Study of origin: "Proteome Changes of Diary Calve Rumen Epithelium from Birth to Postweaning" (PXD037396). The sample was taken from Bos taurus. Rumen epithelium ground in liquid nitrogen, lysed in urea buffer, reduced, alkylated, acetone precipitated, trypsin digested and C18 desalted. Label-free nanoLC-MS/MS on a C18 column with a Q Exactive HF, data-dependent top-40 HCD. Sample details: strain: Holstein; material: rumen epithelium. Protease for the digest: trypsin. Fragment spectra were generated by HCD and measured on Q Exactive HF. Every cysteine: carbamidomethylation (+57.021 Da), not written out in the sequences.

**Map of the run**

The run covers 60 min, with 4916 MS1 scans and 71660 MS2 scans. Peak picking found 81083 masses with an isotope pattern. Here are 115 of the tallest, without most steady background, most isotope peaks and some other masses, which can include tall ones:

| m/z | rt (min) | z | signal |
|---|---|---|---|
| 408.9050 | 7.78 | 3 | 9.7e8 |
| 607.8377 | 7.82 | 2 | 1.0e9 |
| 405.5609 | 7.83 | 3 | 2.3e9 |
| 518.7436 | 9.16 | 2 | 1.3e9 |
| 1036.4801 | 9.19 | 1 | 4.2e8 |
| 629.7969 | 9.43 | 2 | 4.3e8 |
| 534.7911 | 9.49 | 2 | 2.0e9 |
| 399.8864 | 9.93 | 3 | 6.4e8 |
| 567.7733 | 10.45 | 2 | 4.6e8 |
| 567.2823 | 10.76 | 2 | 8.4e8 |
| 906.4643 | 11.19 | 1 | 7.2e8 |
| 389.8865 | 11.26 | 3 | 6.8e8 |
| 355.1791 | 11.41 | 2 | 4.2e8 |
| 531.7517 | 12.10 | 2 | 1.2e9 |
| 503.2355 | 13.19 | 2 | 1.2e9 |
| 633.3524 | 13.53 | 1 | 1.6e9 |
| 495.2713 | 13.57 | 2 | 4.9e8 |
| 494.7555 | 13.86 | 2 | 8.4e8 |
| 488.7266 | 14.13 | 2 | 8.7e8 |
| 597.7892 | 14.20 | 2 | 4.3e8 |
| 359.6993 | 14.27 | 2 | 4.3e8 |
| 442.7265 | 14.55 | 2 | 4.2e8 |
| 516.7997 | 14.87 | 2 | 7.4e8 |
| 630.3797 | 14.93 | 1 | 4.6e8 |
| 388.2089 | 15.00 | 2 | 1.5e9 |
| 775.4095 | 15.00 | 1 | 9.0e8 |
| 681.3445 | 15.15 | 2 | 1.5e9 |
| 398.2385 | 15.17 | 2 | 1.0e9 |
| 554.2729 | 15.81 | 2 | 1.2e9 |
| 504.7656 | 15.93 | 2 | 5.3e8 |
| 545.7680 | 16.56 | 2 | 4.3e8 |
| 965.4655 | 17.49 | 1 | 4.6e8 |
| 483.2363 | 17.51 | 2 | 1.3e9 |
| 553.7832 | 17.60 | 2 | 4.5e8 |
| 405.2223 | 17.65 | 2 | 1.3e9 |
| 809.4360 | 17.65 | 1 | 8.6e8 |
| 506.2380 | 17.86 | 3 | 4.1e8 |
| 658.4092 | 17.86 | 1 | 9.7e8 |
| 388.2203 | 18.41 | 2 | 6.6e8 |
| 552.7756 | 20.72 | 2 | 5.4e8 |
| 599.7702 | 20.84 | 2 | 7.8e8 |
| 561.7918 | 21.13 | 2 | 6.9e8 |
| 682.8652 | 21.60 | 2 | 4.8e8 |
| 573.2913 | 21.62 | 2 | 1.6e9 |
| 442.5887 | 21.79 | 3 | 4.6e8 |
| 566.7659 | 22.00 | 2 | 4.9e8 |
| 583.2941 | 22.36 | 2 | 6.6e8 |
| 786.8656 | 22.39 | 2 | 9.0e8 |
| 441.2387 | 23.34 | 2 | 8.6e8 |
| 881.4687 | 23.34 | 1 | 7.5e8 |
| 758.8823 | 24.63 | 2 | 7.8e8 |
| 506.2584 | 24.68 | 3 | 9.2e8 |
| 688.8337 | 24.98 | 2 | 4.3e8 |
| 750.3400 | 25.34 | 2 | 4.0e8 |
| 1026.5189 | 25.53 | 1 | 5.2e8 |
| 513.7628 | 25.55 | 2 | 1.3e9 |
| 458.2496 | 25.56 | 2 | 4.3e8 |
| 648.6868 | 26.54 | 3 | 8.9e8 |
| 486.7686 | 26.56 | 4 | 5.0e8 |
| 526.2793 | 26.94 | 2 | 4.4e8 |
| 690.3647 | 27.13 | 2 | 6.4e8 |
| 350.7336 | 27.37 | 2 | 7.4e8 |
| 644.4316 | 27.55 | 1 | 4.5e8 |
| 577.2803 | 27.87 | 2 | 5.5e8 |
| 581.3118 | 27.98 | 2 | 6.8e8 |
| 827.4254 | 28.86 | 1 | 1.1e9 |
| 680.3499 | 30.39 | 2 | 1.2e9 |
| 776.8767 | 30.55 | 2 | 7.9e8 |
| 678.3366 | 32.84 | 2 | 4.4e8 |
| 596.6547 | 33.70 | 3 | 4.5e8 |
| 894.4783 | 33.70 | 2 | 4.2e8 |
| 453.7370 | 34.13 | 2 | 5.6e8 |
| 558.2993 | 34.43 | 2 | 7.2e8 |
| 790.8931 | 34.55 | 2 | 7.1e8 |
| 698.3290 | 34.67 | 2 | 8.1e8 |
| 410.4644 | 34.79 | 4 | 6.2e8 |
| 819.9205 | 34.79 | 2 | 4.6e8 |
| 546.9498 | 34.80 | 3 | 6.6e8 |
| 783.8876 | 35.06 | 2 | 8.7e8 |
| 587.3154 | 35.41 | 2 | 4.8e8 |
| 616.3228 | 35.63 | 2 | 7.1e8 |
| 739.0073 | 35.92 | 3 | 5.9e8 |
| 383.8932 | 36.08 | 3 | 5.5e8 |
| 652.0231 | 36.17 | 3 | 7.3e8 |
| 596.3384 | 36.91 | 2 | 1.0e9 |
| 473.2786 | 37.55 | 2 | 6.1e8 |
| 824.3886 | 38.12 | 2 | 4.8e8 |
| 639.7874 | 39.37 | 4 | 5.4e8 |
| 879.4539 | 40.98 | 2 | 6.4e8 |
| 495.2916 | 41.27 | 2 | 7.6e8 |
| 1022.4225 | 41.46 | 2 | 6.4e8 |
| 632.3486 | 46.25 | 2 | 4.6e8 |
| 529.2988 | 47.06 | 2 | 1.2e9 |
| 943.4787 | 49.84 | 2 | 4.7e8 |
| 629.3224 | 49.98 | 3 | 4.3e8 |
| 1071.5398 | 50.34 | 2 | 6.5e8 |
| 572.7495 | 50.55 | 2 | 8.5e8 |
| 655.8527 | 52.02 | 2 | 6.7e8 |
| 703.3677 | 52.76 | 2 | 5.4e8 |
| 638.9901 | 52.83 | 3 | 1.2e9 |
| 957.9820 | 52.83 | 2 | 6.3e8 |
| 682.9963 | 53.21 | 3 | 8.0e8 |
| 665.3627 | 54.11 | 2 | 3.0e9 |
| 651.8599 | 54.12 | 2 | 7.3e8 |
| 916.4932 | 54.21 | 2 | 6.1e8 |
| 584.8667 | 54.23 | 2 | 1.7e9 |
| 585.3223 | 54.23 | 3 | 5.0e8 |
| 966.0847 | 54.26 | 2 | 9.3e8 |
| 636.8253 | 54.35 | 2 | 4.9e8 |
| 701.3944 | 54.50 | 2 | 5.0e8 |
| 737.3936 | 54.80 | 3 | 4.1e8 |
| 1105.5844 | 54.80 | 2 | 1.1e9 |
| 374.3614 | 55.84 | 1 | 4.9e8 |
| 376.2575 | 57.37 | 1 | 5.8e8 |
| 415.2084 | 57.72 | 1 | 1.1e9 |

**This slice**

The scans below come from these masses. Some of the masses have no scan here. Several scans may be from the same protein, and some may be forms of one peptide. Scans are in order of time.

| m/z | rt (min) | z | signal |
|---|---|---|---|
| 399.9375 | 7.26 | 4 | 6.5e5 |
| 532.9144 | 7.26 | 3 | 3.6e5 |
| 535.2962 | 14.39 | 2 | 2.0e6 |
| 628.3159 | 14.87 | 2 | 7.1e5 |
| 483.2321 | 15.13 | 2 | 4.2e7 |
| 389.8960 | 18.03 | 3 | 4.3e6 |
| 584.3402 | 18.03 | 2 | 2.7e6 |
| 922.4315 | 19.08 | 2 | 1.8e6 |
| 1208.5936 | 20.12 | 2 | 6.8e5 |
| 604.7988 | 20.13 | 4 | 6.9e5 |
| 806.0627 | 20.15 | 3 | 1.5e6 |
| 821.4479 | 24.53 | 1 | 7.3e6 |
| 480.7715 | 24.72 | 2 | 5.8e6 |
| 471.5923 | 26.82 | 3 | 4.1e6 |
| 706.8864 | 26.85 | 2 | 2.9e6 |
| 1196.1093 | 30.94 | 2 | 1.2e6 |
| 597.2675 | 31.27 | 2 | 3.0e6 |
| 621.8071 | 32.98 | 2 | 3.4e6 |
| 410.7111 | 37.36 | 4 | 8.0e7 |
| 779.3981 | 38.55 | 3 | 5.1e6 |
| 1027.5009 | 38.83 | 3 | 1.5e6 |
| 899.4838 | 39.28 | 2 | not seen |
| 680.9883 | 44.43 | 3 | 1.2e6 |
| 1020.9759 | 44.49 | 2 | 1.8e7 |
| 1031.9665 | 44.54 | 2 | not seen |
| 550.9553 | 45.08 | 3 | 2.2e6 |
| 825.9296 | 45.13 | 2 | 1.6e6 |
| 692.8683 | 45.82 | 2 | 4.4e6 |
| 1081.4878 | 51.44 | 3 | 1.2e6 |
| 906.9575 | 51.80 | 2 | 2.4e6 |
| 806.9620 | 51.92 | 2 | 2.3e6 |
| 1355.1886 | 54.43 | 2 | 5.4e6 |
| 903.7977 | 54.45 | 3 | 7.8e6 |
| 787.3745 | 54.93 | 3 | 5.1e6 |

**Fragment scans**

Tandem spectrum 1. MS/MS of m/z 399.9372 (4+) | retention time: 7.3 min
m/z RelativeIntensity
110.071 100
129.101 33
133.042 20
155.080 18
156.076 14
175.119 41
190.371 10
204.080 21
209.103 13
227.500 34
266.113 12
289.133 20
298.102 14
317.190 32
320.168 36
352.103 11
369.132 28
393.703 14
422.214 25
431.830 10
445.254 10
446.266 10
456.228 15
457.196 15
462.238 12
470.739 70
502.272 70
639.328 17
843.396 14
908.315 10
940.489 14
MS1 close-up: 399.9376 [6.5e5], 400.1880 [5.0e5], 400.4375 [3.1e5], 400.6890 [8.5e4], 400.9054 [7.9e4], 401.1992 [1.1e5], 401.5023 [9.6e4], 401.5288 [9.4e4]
Assigned peaks: 175.119 (y1); 317.190 (y3); 445.254 (y4); 502.272 (y5); 639.328 (y6); 320.168 (y6++); 393.703 (y7++); 422.214 (y8++); 470.739 (y9++); 369.132 (b3); 133.042 (a1); 204.080 (a2); 155.080 (int. PG); 209.103 (int. AH); 289.133 (int. CK); 110.071 (Imm-H)
Best hit: CAHCKPGFHGQAAR [99%]
Source protein: Laminin subunit beta-2 (LAMB2, E1BDK6)

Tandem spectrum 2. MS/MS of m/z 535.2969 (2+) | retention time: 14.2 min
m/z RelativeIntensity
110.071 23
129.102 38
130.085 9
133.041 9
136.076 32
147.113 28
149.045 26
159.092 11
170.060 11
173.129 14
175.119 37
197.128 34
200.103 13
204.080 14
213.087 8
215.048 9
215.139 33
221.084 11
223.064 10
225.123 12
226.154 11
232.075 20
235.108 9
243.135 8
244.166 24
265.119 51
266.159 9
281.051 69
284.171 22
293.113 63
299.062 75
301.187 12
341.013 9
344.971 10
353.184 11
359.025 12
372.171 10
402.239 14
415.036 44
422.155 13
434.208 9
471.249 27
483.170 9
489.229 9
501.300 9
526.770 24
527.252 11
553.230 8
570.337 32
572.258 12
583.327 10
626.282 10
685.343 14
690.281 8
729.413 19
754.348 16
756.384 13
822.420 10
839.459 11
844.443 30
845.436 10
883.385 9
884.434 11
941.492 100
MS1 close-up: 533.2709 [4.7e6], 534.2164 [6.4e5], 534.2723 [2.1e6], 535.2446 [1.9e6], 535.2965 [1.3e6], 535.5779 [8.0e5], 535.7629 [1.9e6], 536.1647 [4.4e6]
Assigned peaks: 147.113 (y1); 244.166 (y2); 301.187 (y3); 402.239 (y4); 501.300 (y5); 729.413 (y7); 844.443 (y8); 941.492 (y9); 471.249 (y9++); 226.154 (b2); 129.102 (y1-H2O); 130.085 (y1-NH3)
Best hit: KPDLDVTGPK [99%]
Source protein: AHNAK nucleoprotein (AHNAK, A0A3Q1NE82)

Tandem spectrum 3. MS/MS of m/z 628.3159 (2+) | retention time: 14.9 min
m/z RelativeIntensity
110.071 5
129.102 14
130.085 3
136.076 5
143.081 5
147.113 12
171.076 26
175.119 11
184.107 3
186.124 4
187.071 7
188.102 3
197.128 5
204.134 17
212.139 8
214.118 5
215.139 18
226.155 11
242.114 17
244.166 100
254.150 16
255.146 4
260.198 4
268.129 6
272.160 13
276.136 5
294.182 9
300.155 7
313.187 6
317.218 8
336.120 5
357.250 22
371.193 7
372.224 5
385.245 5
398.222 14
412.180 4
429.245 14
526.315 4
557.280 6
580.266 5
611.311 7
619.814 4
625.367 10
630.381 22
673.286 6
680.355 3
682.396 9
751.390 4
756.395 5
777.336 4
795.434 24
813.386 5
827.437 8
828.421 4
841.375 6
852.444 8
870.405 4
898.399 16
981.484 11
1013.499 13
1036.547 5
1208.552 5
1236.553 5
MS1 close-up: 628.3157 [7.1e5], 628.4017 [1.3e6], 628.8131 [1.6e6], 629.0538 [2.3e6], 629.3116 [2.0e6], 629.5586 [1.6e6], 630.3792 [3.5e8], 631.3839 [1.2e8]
Assigned peaks: 175.119 (y1); 756.395 (y6); 827.437 (y7); 1013.499 (y9); 300.155 (b3); 372.224 (y3-NH3); 215.139 (a2); 272.160 (a3); 110.071 (Imm-H)
Best hit: EIGEATEHLTR [90%]
Source protein: Laminin subunit beta-2 (LAMB2, E1BDK6)

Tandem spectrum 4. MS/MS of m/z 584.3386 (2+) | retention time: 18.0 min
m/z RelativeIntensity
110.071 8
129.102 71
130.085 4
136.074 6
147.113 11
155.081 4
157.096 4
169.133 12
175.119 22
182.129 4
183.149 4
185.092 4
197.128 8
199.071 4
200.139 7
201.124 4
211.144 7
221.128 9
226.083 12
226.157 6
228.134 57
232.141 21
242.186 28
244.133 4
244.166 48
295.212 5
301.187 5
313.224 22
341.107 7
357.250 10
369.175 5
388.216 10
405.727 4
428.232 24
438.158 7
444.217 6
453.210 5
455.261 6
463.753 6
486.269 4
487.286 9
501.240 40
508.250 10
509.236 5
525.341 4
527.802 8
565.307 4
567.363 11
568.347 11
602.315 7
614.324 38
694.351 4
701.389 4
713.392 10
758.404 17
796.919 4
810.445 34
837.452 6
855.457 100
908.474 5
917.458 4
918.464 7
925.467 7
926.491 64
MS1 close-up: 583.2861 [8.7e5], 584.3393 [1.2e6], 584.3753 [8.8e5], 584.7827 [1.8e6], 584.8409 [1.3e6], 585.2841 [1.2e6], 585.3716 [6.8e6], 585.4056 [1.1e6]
Assigned peaks: 147.113 (y1); 244.166 (y2); 301.187 (y3); 388.216 (y4); 487.286 (y5); 602.315 (y6); 701.389 (y7); 758.404 (y8); 855.457 (y9); 428.232 (y9++); 926.491 (y10); 463.753 (y10++); 527.802 (y11++); 242.186 (b2); 313.224 (b3); 129.102 (y1-H2O); 130.085 (y1-NH3); 226.157 (y2-H2O); 837.452 (y9-H2O); 908.474 (y10-H2O); 295.212 (b3-H2O); 155.081 (int. PG); 157.096 (int. GV); 200.139 (int. KA); 369.175 (int. PGVD)
Best hit: IKAPGVDVSGPK [99%]
Source protein: AHNAK nucleoprotein (AHNAK, A0A3Q1NE82)
Apparently also in the isolation window: ENDPVLGPDGR, charge 2, m/z 584.78; its peaks: 175.119 (y1); 232.141 (y2); 444.217 (y4); 501.240 (y5); 614.324 (y6); 713.392 (y7); 810.445 (y8)

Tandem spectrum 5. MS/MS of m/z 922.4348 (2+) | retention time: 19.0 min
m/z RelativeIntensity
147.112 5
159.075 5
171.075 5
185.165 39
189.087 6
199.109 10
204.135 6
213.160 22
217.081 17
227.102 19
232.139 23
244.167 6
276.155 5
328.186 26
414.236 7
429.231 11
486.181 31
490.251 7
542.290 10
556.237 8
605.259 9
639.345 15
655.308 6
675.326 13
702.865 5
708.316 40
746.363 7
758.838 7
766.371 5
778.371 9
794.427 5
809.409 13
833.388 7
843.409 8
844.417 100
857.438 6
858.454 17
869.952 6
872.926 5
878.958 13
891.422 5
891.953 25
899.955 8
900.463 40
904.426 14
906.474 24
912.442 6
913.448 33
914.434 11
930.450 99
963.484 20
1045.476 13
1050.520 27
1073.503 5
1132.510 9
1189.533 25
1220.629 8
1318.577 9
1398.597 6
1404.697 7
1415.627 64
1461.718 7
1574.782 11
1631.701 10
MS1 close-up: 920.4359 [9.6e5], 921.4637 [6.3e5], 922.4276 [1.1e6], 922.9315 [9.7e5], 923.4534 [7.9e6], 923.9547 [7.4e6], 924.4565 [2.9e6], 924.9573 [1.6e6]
Assigned peaks: 147.112 (y1); 276.155 (y2); 490.251 (y4); 675.326 (y6); 746.363 (y7); 833.388 (y8); 930.450 (y9); 1045.476 (y10); 1132.510 (y11); 1189.533 (y12); 1318.577 (y13); 1415.627 (y14); 708.316 (y14++); 758.838 (y15++); 1631.701 (y16); 213.160 (b2); 328.186 (b3); 429.231 (b4); 912.442 (y9-H2O); 1398.597 (y14-NH3); 185.165 (a2); 159.075 (int. SA); 189.087 (int. DT-CO); 199.109 (int. TP); 217.081 (int. DT); 227.102 (int. PE); 486.181 (int. PEGSD); 556.237 (int. PSAGQD)
Best hit: LVDTPEGSDPSAGQDVEK [99%]
Source protein: LRR binding FLII interacting protein 1 (LRRFIP1, A0A3Q1MHP5)

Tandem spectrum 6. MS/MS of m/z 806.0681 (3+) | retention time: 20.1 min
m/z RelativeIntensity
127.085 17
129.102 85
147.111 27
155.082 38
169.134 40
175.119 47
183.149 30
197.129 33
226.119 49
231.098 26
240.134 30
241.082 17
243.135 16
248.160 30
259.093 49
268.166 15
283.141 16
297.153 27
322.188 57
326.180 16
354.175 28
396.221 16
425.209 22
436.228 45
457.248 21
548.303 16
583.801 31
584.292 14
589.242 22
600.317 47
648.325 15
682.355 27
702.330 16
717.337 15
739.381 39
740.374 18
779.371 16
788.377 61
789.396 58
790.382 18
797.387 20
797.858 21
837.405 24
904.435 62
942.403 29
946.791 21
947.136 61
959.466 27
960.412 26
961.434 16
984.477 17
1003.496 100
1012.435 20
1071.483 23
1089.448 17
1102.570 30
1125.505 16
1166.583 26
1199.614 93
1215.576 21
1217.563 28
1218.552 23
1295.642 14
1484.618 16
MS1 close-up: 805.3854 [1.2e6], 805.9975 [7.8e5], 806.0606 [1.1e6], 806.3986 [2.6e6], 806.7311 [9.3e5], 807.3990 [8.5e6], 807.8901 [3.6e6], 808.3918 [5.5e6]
Assigned peaks: 147.111 (y1); 248.160 (y2); 789.396 (y7); 904.435 (y8); 1003.496 (y9); 1102.570 (y10); 1199.614 (y11); 600.317 (y11++); 259.093 (b2); 960.412 (b8); 1089.448 (b9); 1217.563 (b10); 129.102 (y1-H2O); 241.082 (b2-H2O); 942.403 (b8-H2O); 231.098 (a2)
Best hit: EELEKDTDEKPVVDAQNEVTK [90%]
Source protein: LRR binding FLII interacting protein 1 (LRRFIP1, A0A3Q1MHP5)

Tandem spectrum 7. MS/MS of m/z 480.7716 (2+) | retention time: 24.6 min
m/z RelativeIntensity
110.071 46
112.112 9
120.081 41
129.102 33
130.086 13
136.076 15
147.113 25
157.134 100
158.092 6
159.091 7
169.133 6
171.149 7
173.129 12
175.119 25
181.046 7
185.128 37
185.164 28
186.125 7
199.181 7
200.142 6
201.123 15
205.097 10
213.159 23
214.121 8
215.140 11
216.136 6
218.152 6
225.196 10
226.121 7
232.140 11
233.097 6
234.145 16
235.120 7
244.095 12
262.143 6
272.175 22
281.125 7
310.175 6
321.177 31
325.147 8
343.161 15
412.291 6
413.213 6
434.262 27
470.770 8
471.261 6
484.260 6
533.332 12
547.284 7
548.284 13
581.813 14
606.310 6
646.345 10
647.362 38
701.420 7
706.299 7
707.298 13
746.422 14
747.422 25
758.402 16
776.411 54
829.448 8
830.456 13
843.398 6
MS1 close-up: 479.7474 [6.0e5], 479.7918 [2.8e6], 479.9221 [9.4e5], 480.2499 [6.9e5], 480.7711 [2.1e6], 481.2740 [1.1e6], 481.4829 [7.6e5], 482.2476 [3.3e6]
Assigned peaks: 147.113 (y1); 234.145 (y2); 321.177 (y3); 434.262 (y4); 533.332 (y5); 776.411 (y7); 185.128 (b2); 129.102 (y1-H2O); 130.086 (y1-NH3); 216.136 (y2-H2O); 758.402 (y7-H2O); 157.134 (a2); 343.161 (int. ENV)
Best hit: ALENVLSSK [99%]
Source protein: NADH dehydrogenase [ubiquinone] 1 alpha subcomplex subunit 2 (NDUFA2, Q02370)

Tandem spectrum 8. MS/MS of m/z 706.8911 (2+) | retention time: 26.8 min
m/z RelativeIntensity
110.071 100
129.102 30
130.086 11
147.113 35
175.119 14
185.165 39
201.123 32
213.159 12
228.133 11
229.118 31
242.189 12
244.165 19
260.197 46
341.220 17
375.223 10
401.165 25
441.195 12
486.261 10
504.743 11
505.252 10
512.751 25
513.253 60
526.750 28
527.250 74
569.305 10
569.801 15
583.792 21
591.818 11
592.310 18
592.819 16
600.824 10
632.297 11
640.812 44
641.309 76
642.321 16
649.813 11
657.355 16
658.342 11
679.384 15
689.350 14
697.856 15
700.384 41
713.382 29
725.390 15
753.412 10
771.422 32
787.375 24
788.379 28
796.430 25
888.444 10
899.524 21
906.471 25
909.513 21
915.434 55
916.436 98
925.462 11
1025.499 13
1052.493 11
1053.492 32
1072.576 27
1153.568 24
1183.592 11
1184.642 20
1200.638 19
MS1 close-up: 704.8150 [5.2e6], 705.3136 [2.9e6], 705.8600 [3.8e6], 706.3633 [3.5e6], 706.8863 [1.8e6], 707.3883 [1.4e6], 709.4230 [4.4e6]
Assigned peaks: 147.113 (y1); 260.197 (y2); 375.223 (y3); 700.384 (y6); 771.422 (y7); 899.524 (y8); 1184.642 (y11); 657.355 (y12++); 229.118 (b2); 401.165 (b4); 713.382 (b7); 1153.568 (b11); 129.102 (y1-H2O); 130.086 (y1-NH3); 753.412 (y7-H2O); 201.123 (a2); 441.195 (int. PEVD)
Best hit: VEGDLKAPEVDIK [90%]
Source protein: AHNAK nucleoprotein (AHNAK, A0A3Q1NE82)

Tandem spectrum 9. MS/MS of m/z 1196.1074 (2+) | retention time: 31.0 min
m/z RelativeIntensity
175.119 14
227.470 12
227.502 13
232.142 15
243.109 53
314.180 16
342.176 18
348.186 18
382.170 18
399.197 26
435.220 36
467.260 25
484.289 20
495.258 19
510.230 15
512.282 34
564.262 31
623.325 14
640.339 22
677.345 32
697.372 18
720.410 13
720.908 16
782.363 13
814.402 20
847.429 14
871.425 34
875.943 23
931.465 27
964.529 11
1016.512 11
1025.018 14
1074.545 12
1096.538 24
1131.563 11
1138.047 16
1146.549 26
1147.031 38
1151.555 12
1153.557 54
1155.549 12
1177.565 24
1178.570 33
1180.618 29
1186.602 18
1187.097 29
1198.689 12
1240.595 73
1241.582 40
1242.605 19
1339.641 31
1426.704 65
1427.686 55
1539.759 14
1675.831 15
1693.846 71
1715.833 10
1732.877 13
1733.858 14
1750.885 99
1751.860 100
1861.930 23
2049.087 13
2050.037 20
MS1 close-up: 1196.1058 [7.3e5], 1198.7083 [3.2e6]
Assigned peaks: 348.186 (y4); 435.220 (y5); 564.262 (y6); 677.345 (y7); 814.402 (y8); 871.425 (y9); 1096.538 (y11); 1153.557 (y12); 1240.595 (y13); 1339.641 (y14); 1426.704 (y15); 1539.759 (y16); 1693.846 (y18); 847.429 (y18++); 1750.885 (y19); 875.943 (y19++); 1025.018 (y22++); 1074.545 (y23++); 243.109 (b3); 342.176 (b4); 399.197 (b5); 512.282 (b6); 640.339 (b7); 697.372 (b8); 964.529 (b11); 1675.831 (y18-H2O); 1732.877 (y19-H2O); 1733.858 (y19-NH3); 931.465 (y20-NH3++); 1016.512 (y22-NH3++); 382.170 (b5-NH3); 495.258 (b6-NH3); 314.180 (a4); 484.289 (a6); 1186.602 (prec-H2O++); 1187.097 (prec-NH3++)
Best hit: GGQVGLQGPGLSVSGPQGHLESGSGK via the M+1 peak [99%]
Source protein: AHNAK nucleoprotein (AHNAK, A0A3Q1NE82)

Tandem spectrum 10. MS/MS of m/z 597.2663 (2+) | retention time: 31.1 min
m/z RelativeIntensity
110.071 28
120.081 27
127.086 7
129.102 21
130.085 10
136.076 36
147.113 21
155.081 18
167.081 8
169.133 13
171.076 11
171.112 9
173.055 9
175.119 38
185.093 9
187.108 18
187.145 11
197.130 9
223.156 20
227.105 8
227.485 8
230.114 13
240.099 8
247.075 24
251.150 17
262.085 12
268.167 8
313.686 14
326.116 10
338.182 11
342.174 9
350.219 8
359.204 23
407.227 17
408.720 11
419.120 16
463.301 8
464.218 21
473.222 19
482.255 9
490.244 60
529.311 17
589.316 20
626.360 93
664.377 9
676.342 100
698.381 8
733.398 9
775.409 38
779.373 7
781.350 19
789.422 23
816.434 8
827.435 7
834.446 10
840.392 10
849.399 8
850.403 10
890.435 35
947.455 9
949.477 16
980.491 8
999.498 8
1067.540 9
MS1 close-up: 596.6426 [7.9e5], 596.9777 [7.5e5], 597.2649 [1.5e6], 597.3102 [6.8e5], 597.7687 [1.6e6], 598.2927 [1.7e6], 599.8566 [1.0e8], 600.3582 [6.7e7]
Assigned peaks: 175.119 (y1); 490.244 (y4); 589.316 (y5); 676.342 (y6); 775.409 (y7); 890.435 (y8); 173.055 (b2); 419.120 (b4); 473.222 (y4-NH3)
Best hit: GDMDVSVPSMR [99%]
Source protein: AHNAK nucleoprotein (AHNAK, A0A3Q1NE82)

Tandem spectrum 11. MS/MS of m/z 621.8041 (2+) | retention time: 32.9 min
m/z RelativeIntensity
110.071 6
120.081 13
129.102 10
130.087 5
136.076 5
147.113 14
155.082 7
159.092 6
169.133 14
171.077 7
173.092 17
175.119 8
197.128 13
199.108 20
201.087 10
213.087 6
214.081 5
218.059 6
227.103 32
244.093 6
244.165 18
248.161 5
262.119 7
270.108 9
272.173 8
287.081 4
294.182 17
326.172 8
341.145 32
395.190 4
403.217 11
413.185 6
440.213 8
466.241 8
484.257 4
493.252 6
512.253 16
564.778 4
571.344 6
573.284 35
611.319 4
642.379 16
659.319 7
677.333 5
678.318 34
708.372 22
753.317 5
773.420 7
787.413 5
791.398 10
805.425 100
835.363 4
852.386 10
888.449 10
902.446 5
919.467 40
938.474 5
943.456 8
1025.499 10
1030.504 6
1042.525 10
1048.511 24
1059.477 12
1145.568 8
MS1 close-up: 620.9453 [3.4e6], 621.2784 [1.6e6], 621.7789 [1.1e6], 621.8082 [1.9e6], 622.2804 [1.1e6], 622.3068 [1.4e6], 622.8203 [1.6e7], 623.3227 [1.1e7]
Assigned peaks: 147.113 (y1); 244.165 (y2); 571.344 (y5); 642.379 (y6); 773.420 (y7); 888.449 (y8); 493.252 (y9++); 1042.525 (y10); 201.087 (b2); 129.102 (y1-H2O); 130.087 (y1-NH3); 1025.499 (y10-NH3); 753.317 (b8-H2O); 173.092 (a2)
Best hit: AEGPDMAVDLPK [99%]
Source protein: AHNAK nucleoprotein (AHNAK, A0A3Q1NE82)
Apparently also in the isolation window: GCSFLPDQYR, charge 2, m/z 621.78; its peaks: 175.119 (y1); 218.059 (b2); 466.241 (y3); 678.318 (y5); 791.398 (y6); 938.474 (y7)

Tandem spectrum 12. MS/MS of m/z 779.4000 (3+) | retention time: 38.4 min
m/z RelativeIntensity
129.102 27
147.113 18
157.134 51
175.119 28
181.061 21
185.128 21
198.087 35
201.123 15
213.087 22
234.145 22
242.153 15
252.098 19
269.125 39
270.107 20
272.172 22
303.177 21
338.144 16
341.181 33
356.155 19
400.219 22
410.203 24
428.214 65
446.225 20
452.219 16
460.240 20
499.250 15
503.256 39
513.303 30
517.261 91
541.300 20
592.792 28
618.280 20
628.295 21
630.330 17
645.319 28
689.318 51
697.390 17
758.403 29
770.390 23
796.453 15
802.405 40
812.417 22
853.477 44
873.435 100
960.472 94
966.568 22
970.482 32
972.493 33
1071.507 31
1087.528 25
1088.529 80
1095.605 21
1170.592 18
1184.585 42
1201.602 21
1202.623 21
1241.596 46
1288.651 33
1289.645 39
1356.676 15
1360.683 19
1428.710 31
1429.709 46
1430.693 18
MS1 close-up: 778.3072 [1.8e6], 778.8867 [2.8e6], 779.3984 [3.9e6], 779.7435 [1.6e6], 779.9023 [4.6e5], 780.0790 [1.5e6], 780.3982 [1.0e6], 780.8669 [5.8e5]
Assigned peaks: 147.113 (y1); 234.145 (y2); 460.240 (y4); 517.261 (y5); 645.319 (y6); 758.403 (y7); 873.435 (y8); 972.493 (y9); 1087.528 (y10); 1184.585 (y11); 592.792 (y11++); 1241.596 (y12); 513.303 (b5); 697.390 (b7); 796.453 (b8); 853.477 (b9); 966.568 (b10); 1095.605 (b11); 129.102 (y1-H2O); 499.250 (y5-H2O); 628.295 (y6-NH3); 428.214 (y8-H2O++); 270.107 (int. GPD); 341.181 (int. PSVG); 400.219 (int. KGDV)
Best hit: IKGDVPSVGLEGPDVDLQGPESK [99%]
Source protein: AHNAK nucleoprotein (AHNAK, A0A3Q1NE82)

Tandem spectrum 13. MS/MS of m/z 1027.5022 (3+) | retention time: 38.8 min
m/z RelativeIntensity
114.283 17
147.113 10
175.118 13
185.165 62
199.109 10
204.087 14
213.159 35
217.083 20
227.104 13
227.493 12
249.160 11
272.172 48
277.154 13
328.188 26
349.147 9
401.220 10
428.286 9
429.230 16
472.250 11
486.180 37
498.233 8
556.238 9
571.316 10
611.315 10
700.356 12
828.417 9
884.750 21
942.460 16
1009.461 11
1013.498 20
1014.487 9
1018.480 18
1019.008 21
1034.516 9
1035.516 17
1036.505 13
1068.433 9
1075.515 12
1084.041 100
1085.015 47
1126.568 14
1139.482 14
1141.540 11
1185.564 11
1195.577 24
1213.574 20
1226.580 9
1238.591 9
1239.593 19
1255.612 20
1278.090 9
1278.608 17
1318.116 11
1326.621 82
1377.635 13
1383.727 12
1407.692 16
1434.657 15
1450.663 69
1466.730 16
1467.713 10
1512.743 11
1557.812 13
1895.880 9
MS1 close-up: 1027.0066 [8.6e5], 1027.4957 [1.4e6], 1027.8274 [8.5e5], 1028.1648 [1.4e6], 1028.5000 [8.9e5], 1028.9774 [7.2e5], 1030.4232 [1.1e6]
Against scan 5, the neutral mass is about 1236.63 Da heavier. Shared peaks include scan 5's b2, b3 and b4. Shifted by that mass, divided by the ion's charge: scan 5's y1 to 1383.727 (y12 here), y14++ to 1326.621 (y25++ here).
Assigned peaks: 175.118 (y1); 272.172 (y2); 401.220 (y3); 472.250 (y4); 571.316 (y5); 700.356 (y6); 828.417 (y7); 942.460 (y8); 1013.498 (y9); 1126.568 (y10); 1255.612 (y11); 1383.727 (y12); 1512.743 (y13); 1035.516 (y19++); 1084.041 (y20++); 1141.540 (y21++); 1213.574 (y23++); 1278.090 (y24++); 1326.621 (y25++); 1434.657 (y27++); 213.159 (b2); 328.188 (b3); 429.230 (b4); 277.154 (y5-H2O++); 1238.591 (y11-NH3); 1075.515 (y20-NH3++); 1318.116 (y25-NH3++); 185.165 (a2); 199.109 (int. TP); 217.083 (int. DT); 227.104 (int. PE); 486.180 (int. PEGSD); 556.238 (int. PSAGQD)
Best hit: LVDTPEGSDPSAGQDVEKELANQEVAEPR [90%]
Source protein: LRR binding FLII interacting protein 1 (LRRFIP1, A0A3Q1MHP5)

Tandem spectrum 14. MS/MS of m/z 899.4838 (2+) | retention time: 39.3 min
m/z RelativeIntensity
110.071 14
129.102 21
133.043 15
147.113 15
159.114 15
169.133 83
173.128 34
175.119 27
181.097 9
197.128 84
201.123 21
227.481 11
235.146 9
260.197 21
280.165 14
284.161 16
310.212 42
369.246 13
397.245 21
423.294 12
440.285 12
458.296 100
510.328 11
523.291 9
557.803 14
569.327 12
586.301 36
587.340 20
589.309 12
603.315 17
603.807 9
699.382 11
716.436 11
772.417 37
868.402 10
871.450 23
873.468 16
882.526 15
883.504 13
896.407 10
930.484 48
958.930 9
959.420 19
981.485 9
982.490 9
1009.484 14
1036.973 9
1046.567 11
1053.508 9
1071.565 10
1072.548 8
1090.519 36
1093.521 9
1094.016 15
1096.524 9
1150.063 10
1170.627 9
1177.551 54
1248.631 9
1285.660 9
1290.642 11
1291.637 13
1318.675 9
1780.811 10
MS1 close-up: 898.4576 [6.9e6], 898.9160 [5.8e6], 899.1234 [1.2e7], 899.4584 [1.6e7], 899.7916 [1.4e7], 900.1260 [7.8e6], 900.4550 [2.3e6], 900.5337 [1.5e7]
Assigned peaks: 147.113 (y1); 260.197 (y2); 871.450 (y8); 1071.565 (y10); 1170.627 (y11); 1285.660 (y12); 129.102 (y1-H2O)
Best hit: VKGEVDVSLPNVEGDLK [90%]
Source protein: AHNAK nucleoprotein (AHNAK, A0A3Q1NE82)

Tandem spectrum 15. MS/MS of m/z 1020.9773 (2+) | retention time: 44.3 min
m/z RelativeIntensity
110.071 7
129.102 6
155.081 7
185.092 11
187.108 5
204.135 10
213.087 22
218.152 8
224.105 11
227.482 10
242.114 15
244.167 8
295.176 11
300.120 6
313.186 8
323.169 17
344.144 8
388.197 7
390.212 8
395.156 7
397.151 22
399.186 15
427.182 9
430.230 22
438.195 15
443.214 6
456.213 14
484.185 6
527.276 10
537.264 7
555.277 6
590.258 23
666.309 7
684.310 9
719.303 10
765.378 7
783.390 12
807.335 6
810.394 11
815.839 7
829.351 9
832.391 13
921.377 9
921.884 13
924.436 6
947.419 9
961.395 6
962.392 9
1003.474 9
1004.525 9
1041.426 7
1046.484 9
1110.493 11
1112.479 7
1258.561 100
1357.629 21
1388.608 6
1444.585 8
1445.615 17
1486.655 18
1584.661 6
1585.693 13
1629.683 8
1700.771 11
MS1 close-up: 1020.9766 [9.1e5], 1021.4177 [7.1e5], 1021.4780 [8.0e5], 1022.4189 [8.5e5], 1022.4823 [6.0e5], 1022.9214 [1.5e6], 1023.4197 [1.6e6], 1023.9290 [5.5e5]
Assigned peaks: 218.152 (y2); 430.230 (y4); 590.258 (y5); 719.303 (y6); 832.391 (y7); 947.419 (y8); 1046.484 (y9); 1258.561 (y11); 1357.629 (y12); 1700.771 (y15); 155.081 (b2); 242.114 (b3); 456.213 (b5); 555.277 (b6); 783.390 (b8); 129.102 (y1-H2O); 224.105 (b3-H2O); 323.169 (b4-H2O); 438.195 (b5-H2O); 537.264 (b6-H2O); 666.309 (b7-H2O); 765.378 (b8-H2O); 185.092 (int. PS); 187.108 (int. SV); 213.087 (int. PD); 344.144 (int. DVE); 399.186 (int. PSVD); 427.182 (int. PDVD); 443.214 (int. VDVE)
Best hit: GPSVDVEVPDVDLECPDAK [99%]
Source protein: AHNAK nucleoprotein (AHNAK, A0A3Q1NE82)

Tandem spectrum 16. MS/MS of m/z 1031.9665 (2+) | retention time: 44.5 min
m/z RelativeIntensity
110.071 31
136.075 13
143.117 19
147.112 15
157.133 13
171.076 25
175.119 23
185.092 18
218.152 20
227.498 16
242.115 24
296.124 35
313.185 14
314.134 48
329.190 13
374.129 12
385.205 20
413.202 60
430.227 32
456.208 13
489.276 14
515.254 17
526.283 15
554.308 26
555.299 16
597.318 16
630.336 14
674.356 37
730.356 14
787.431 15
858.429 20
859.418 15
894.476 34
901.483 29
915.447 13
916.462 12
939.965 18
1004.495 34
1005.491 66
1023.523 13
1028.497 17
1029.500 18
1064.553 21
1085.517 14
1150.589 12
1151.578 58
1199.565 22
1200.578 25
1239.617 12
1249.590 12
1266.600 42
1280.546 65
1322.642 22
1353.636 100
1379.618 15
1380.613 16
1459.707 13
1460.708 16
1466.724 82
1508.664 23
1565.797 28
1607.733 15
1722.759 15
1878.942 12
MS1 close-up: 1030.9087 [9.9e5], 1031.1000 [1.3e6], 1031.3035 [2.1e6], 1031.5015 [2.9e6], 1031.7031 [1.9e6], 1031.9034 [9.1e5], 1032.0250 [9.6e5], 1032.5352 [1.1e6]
Relative to scan 15, the neutral mass is about 21.98 Da heavier. The peaks in common include that scan's b3, b5, y2 and y4. Moved by the same mass: that scan's y11 to 1280.546, y12 to 1379.618, y15 to 1722.759.
Assigned peaks: 147.112 (y1); 218.152 (y2); 430.227 (y4); 1280.546 (y11); 1379.618 (y12); 1508.664 (y13); 1607.733 (y14); 1722.759 (y15); 242.115 (b3); 456.208 (b5); 413.202 (y4-NH3); 1380.613 (y12 M+1)
Best hit: GPSVDVEVPDVDLECPDAK plus a sodium ion in place of a proton (+21.982 Da), site not determined [90%]
Source protein: AHNAK nucleoprotein (AHNAK, A0A3Q1NE82)

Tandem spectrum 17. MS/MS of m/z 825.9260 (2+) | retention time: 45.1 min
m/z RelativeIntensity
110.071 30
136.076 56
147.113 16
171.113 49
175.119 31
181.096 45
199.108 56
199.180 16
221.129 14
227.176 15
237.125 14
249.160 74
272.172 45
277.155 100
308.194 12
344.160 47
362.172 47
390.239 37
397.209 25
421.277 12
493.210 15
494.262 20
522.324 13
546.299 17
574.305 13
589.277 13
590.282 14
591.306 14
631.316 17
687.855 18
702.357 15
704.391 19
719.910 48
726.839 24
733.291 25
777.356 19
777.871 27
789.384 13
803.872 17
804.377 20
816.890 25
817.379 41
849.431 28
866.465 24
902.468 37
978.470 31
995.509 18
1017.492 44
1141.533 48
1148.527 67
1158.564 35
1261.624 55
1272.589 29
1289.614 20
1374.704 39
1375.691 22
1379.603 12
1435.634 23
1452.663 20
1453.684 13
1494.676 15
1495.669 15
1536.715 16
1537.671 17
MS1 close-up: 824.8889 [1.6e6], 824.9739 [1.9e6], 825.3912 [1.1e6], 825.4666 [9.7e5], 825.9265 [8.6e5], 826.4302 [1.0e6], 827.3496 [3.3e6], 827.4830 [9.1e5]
Assigned peaks: 147.113 (y1); 546.299 (y4); 789.384 (y6); 902.468 (y7); 1017.492 (y8); 1148.527 (y9); 1261.624 (y10); 631.316 (y10++); 1374.704 (y11); 687.855 (y11++); 277.155 (b2); 390.239 (b3); 1375.691 (b11); 249.160 (a2); 136.076 (Imm-Y)
Best hit: YLLLMDLQDRNEK [99%]
Source protein: Malic enzyme (ME1, A0A3Q1MWC7)

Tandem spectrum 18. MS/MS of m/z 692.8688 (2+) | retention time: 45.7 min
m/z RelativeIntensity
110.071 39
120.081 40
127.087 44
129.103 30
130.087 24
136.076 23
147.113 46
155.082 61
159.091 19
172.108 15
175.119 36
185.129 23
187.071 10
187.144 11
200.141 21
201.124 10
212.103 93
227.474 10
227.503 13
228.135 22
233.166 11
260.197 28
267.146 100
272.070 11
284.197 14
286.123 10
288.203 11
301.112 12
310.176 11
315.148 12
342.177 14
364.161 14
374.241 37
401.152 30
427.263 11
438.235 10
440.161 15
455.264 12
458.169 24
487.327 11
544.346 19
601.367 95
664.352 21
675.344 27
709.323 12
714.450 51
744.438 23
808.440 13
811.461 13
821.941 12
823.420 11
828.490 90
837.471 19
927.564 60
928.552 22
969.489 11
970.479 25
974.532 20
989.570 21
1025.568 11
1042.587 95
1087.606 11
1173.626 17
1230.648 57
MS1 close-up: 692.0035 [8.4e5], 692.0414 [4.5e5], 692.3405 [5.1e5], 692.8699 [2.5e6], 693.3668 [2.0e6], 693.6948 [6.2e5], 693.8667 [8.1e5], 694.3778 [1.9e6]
Assigned peaks: 147.113 (y1); 260.197 (y2); 374.241 (y3); 487.327 (y4); 544.346 (y5); 601.367 (y6); 714.450 (y7); 828.490 (y8); 927.564 (y9); 1042.587 (y10); 1173.626 (y11); 1230.648 (y12); 664.352 (y13++); 155.082 (b2); 212.103 (b3); 458.169 (b5); 129.103 (y1-H2O); 130.087 (y1-NH3); 811.461 (y8-NH3); 1025.568 (y10-NH3); 440.161 (b5-H2O); 127.087 (a2); 200.141 (int. NL-CO); 228.135 (int. NL); 286.123 (int. PGM); 342.177 (int. NLGG); 401.152 (int. PGMD)
Best hit: GPGMDVNLGGLNLK [99%]
Source protein: AHNAK nucleoprotein (AHNAK, A0A3Q1NE82)

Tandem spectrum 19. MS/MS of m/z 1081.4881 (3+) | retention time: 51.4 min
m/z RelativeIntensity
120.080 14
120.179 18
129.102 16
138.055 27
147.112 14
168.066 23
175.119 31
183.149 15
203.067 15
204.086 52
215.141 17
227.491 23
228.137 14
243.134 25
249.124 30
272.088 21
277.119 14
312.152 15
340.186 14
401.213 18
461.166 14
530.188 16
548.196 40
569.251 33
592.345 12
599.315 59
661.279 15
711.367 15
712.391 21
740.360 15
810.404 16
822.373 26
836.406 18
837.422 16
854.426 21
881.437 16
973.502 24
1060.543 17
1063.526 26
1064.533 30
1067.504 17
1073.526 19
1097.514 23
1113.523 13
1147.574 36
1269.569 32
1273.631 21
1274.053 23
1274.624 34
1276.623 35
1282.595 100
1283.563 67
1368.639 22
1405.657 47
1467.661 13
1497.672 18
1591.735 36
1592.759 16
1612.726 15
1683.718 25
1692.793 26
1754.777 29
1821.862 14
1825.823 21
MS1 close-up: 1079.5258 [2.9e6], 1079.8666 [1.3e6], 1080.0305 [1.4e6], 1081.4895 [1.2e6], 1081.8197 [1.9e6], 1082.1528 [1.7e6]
Assigned peaks: 147.112 (y1); 836.406 (y7); 1097.514 (y9); 1269.569 (y11); 1368.639 (y12); 1497.672 (y13); 1612.726 (y14); 1683.718 (y15); 1754.777 (y16); 1825.823 (y17); 1282.595 (y24++); 277.119 (b2); 129.102 (y1-H2O); 461.166 (b4-H2O); 548.196 (b5-H2O); 661.279 (b6-H2O); 249.124 (a2); 340.186 (int. PLE); 120.080 (Imm-F)
Best hit: EFSDSIPLENDGLAAADEVGDFNSESKEEK [90%]
Source protein: LRR binding FLII interacting protein 1 (LRRFIP1, A0A3Q1MHP5)

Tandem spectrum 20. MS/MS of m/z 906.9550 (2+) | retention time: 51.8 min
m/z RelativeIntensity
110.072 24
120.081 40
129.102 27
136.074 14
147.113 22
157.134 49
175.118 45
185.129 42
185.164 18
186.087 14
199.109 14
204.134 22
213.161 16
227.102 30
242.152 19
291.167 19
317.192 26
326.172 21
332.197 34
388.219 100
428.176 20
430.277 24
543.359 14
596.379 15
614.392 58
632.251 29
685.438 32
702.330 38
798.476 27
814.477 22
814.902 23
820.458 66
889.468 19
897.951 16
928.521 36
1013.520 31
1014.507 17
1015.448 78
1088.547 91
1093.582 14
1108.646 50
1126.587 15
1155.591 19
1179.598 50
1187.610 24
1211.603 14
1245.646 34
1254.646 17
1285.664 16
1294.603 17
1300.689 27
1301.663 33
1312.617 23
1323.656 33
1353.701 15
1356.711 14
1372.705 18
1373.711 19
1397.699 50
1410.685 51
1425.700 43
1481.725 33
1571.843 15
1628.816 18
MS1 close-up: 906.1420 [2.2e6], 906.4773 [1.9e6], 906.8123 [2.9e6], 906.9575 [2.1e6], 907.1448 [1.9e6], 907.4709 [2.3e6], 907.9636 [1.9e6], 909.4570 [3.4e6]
Assigned peaks: 147.113 (y1); 204.134 (y2); 291.167 (y3); 388.219 (y4); 798.476 (y8); 1179.598 (y11); 1323.656 (y13); 1410.685 (y14); 1481.725 (y15); 814.902 (y16++); 185.129 (b2); 332.197 (b3); 1015.448 (b10); 1312.617 (b13); 1425.700 (b14); 129.102 (y1-H2O); 1294.603 (b13-H2O); 157.134 (a2); 1397.699 (a14); 897.951 (prec-H2O++); 120.081 (Imm-F)
Best hit: AIFASGSPFDPVTLPSGK plus a sodium ion in place of a proton (+21.982 Da), site not determined [90%]
Source protein: Malic enzyme (ME1, A0A3Q1MWC7)

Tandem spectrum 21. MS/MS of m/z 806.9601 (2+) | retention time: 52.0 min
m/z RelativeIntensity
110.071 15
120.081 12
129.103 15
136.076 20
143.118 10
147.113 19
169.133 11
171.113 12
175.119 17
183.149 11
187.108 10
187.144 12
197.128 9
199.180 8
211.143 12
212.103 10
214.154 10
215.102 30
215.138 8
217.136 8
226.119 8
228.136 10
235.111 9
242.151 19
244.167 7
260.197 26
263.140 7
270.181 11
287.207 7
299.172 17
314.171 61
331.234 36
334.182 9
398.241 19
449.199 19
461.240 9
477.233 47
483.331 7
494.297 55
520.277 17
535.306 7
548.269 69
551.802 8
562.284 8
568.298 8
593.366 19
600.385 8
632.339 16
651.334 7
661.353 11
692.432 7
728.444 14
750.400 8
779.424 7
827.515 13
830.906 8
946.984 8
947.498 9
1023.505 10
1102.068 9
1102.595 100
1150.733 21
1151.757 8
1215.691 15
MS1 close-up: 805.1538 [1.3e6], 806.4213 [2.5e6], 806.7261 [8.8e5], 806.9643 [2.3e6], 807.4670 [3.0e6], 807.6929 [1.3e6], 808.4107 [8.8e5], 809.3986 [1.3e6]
Assigned peaks: 147.113 (y1); 535.306 (y5); 1102.595 (y10); 551.802 (y10++); 1215.691 (y11); 270.181 (b3); 398.241 (b4); 494.297 (b5-NH3); 129.103 (a2); 299.172 (int. GIQ); 568.298 (int. PEVEL)
Best hit: VGIQLPEVELTVSTK [90%]
Source protein: AHNAK nucleoprotein (AHNAK, A0A3Q1NE82)

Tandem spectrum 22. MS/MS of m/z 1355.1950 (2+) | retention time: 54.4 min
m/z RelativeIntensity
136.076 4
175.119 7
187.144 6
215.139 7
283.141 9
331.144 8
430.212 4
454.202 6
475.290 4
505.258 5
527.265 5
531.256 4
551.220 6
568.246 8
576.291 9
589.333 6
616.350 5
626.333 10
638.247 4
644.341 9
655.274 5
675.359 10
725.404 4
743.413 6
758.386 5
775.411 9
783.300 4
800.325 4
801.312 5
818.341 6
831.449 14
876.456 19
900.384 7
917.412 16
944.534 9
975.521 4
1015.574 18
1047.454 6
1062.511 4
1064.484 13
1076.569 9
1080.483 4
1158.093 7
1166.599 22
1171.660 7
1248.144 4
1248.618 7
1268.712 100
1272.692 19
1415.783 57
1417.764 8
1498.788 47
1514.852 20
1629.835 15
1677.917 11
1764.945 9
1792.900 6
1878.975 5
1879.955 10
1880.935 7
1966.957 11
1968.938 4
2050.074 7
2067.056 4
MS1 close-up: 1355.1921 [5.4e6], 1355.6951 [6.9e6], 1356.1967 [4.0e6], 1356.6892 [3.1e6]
Assigned peaks: 175.119 (y1); 505.258 (y4); 576.291 (y5); 675.359 (y6); 831.449 (y8); 944.534 (y9); 1015.574 (y10); 1171.660 (y12); 1268.712 (y13); 1415.783 (y14); 1514.852 (y15); 1677.917 (y16); 1764.945 (y17); 2050.074 (y20); 1166.599 (y23++); 215.139 (b2); 1158.093 (y23-NH3++); 187.144 (a2); 283.141 (int. PGQ); 331.144 (int. VAC); 430.212 (int. VVAC); 454.202 (int. PGQGN); 568.246 (int. PGQGNN); 136.076 (Imm-Y)
Best hit: TLYPGQGNNSYVFPGVALGVVACGLR [99%]
Source protein: Malic enzyme (ME1, A0A3Q1MWC7)

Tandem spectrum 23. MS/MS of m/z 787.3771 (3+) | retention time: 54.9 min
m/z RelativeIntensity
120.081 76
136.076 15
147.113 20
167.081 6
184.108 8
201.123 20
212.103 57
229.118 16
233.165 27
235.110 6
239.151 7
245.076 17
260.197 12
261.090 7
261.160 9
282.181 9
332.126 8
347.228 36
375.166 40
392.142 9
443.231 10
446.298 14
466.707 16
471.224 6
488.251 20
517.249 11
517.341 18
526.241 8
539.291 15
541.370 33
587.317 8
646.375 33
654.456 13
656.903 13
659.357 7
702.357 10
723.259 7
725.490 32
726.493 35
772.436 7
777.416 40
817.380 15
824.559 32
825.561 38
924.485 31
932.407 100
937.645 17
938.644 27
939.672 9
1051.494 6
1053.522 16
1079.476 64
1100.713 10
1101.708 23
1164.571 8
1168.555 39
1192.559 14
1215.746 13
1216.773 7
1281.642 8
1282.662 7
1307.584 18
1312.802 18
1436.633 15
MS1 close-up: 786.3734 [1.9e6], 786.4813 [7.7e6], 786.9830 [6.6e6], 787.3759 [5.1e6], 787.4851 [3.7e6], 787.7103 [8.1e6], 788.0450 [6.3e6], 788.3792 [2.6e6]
Assigned peaks: 147.113 (y1); 260.197 (y2); 347.228 (y3); 446.298 (y4); 517.341 (y5); 646.375 (y6); 777.416 (y7); 924.485 (y8); 1053.522 (y9); 1168.555 (y10); 1281.642 (y11); 539.291 (b5); 702.357 (b6); 817.380 (b7); 932.407 (b8); 466.707 (b8++); 1079.476 (b9); 1192.559 (b10); 1307.584 (b11); 1436.633 (b12); 239.151 (b2-NH3); 120.081 (b2-NH3++); 1164.571 (a10); 201.123 (int. SL); 229.118 (int. LD); 233.165 (int. FL-CO); 245.076 (int. DE); 261.090 (int. ME); 261.160 (int. FL); 332.126 (int. MEA); 392.142 (int. DEF); 136.076 (Imm-Y)
Best hit: VRGPEYDDFLDEFMEAVSLK [99%]
Source protein: Malic enzyme (ME1, A0A3Q1MWC7)

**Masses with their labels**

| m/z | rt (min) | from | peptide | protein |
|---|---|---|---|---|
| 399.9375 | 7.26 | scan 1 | CAHCKPGFHGQAAR | LAMB2 |
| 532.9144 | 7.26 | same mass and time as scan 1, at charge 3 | CAHCKPGFHGQAAR | LAMB2 |
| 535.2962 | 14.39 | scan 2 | KPDLDVTGPK | AHNAK |
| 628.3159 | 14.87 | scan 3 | EIGEATEHLTR | LAMB2 |
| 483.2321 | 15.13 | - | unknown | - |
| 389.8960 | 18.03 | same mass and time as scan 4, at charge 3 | IKAPGVDVSGPK | AHNAK |
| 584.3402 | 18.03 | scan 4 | IKAPGVDVSGPK | AHNAK |
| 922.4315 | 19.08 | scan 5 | LVDTPEGSDPSAGQDVEK | LRRFIP1 |
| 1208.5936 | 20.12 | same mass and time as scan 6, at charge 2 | EELEKDTDEKPVVDAQNEVTK | LRRFIP1 |
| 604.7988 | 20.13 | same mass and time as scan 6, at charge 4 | EELEKDTDEKPVVDAQNEVTK | LRRFIP1 |
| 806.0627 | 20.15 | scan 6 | EELEKDTDEKPVVDAQNEVTK | LRRFIP1 |
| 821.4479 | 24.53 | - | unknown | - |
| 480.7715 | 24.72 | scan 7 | ALENVLSSK | NDUFA2 |
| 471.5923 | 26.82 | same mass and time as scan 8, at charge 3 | VEGDLKAPEVDIK | AHNAK |
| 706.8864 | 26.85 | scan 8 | VEGDLKAPEVDIK | AHNAK |
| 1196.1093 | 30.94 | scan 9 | GGQVGLQGPGLSVSGPQGHLESGSGK via the M+1 peak | AHNAK |
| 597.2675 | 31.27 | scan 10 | GDMDVSVPSMR | AHNAK |
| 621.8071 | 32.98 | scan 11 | AEGPDMAVDLPK | AHNAK |
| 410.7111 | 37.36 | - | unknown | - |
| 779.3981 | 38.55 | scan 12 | IKGDVPSVGLEGPDVDLQGPESK | AHNAK |
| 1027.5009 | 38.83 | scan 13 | LVDTPEGSDPSAGQDVEKELANQEVAEPR | LRRFIP1 |
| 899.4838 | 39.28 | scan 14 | VKGEVDVSLPNVEGDLK | AHNAK |
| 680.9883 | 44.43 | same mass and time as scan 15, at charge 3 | GPSVDVEVPDVDLECPDAK | AHNAK |
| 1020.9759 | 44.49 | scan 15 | GPSVDVEVPDVDLECPDAK | AHNAK |
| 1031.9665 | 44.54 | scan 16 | GPSVDVEVPDVDLECPDAK, carrying a sodium ion in place of a proton (+21.982 Da) at an undetermined site | AHNAK |
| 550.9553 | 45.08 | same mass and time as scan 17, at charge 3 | YLLLMDLQDRNEK | ME1 |
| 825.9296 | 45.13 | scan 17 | YLLLMDLQDRNEK | ME1 |
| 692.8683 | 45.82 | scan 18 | GPGMDVNLGGLNLK | AHNAK |
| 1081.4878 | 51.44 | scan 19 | EFSDSIPLENDGLAAADEVGDFNSESKEEK | LRRFIP1 |
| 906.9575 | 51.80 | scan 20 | AIFASGSPFDPVTLPSGK, carrying a sodium ion in place of a proton (+21.982 Da) at an undetermined site | ME1 |
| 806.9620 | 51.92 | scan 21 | VGIQLPEVELTVSTK | AHNAK |
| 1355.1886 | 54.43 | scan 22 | TLYPGQGNNSYVFPGVALGVVACGLR | ME1 |
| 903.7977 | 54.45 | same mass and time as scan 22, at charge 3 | TLYPGQGNNSYVFPGVALGVVACGLR | ME1 |
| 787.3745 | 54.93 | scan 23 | VRGPEYDDFLDEFMEAVSLK | ME1 |

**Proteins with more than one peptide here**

- Scans 1 and 3: 2 peptides of Laminin subunit beta-2 (LAMB2, E1BDK6). These scans cover residues 1023-1036 and 1272-1282 of its 1802 residues.
- Scans 2, 4, 8, 9, 10, 11, 12, 14, 15, 16, 18 and 21: 11 peptides of AHNAK nucleoprotein (AHNAK, A0A3Q1NE82). These scans cover residues 2077-2095, 3029-3045, 3171-3180, 3285-3296, 3768-3780, 4887-4898, 4952-4974, 5055-5065, 5177-5190, 5380-5405 and 5624-5638 of its 5640 residues.
- Scans 5, 6, 13 and 19: 4 peptides of LRR binding FLII interacting protein 1 (LRRFIP1, A0A3Q1MHP5). These scans cover residues 743-771, 894-914 and 1041-1070 of its 1086 residues.
- Scans 17, 20, 22 and 23: 4 peptides of Malic enzyme (ME1, A0A3Q1MWC7). These scans cover residues 69-81, 213-232 and 425-468 of its 568 residues.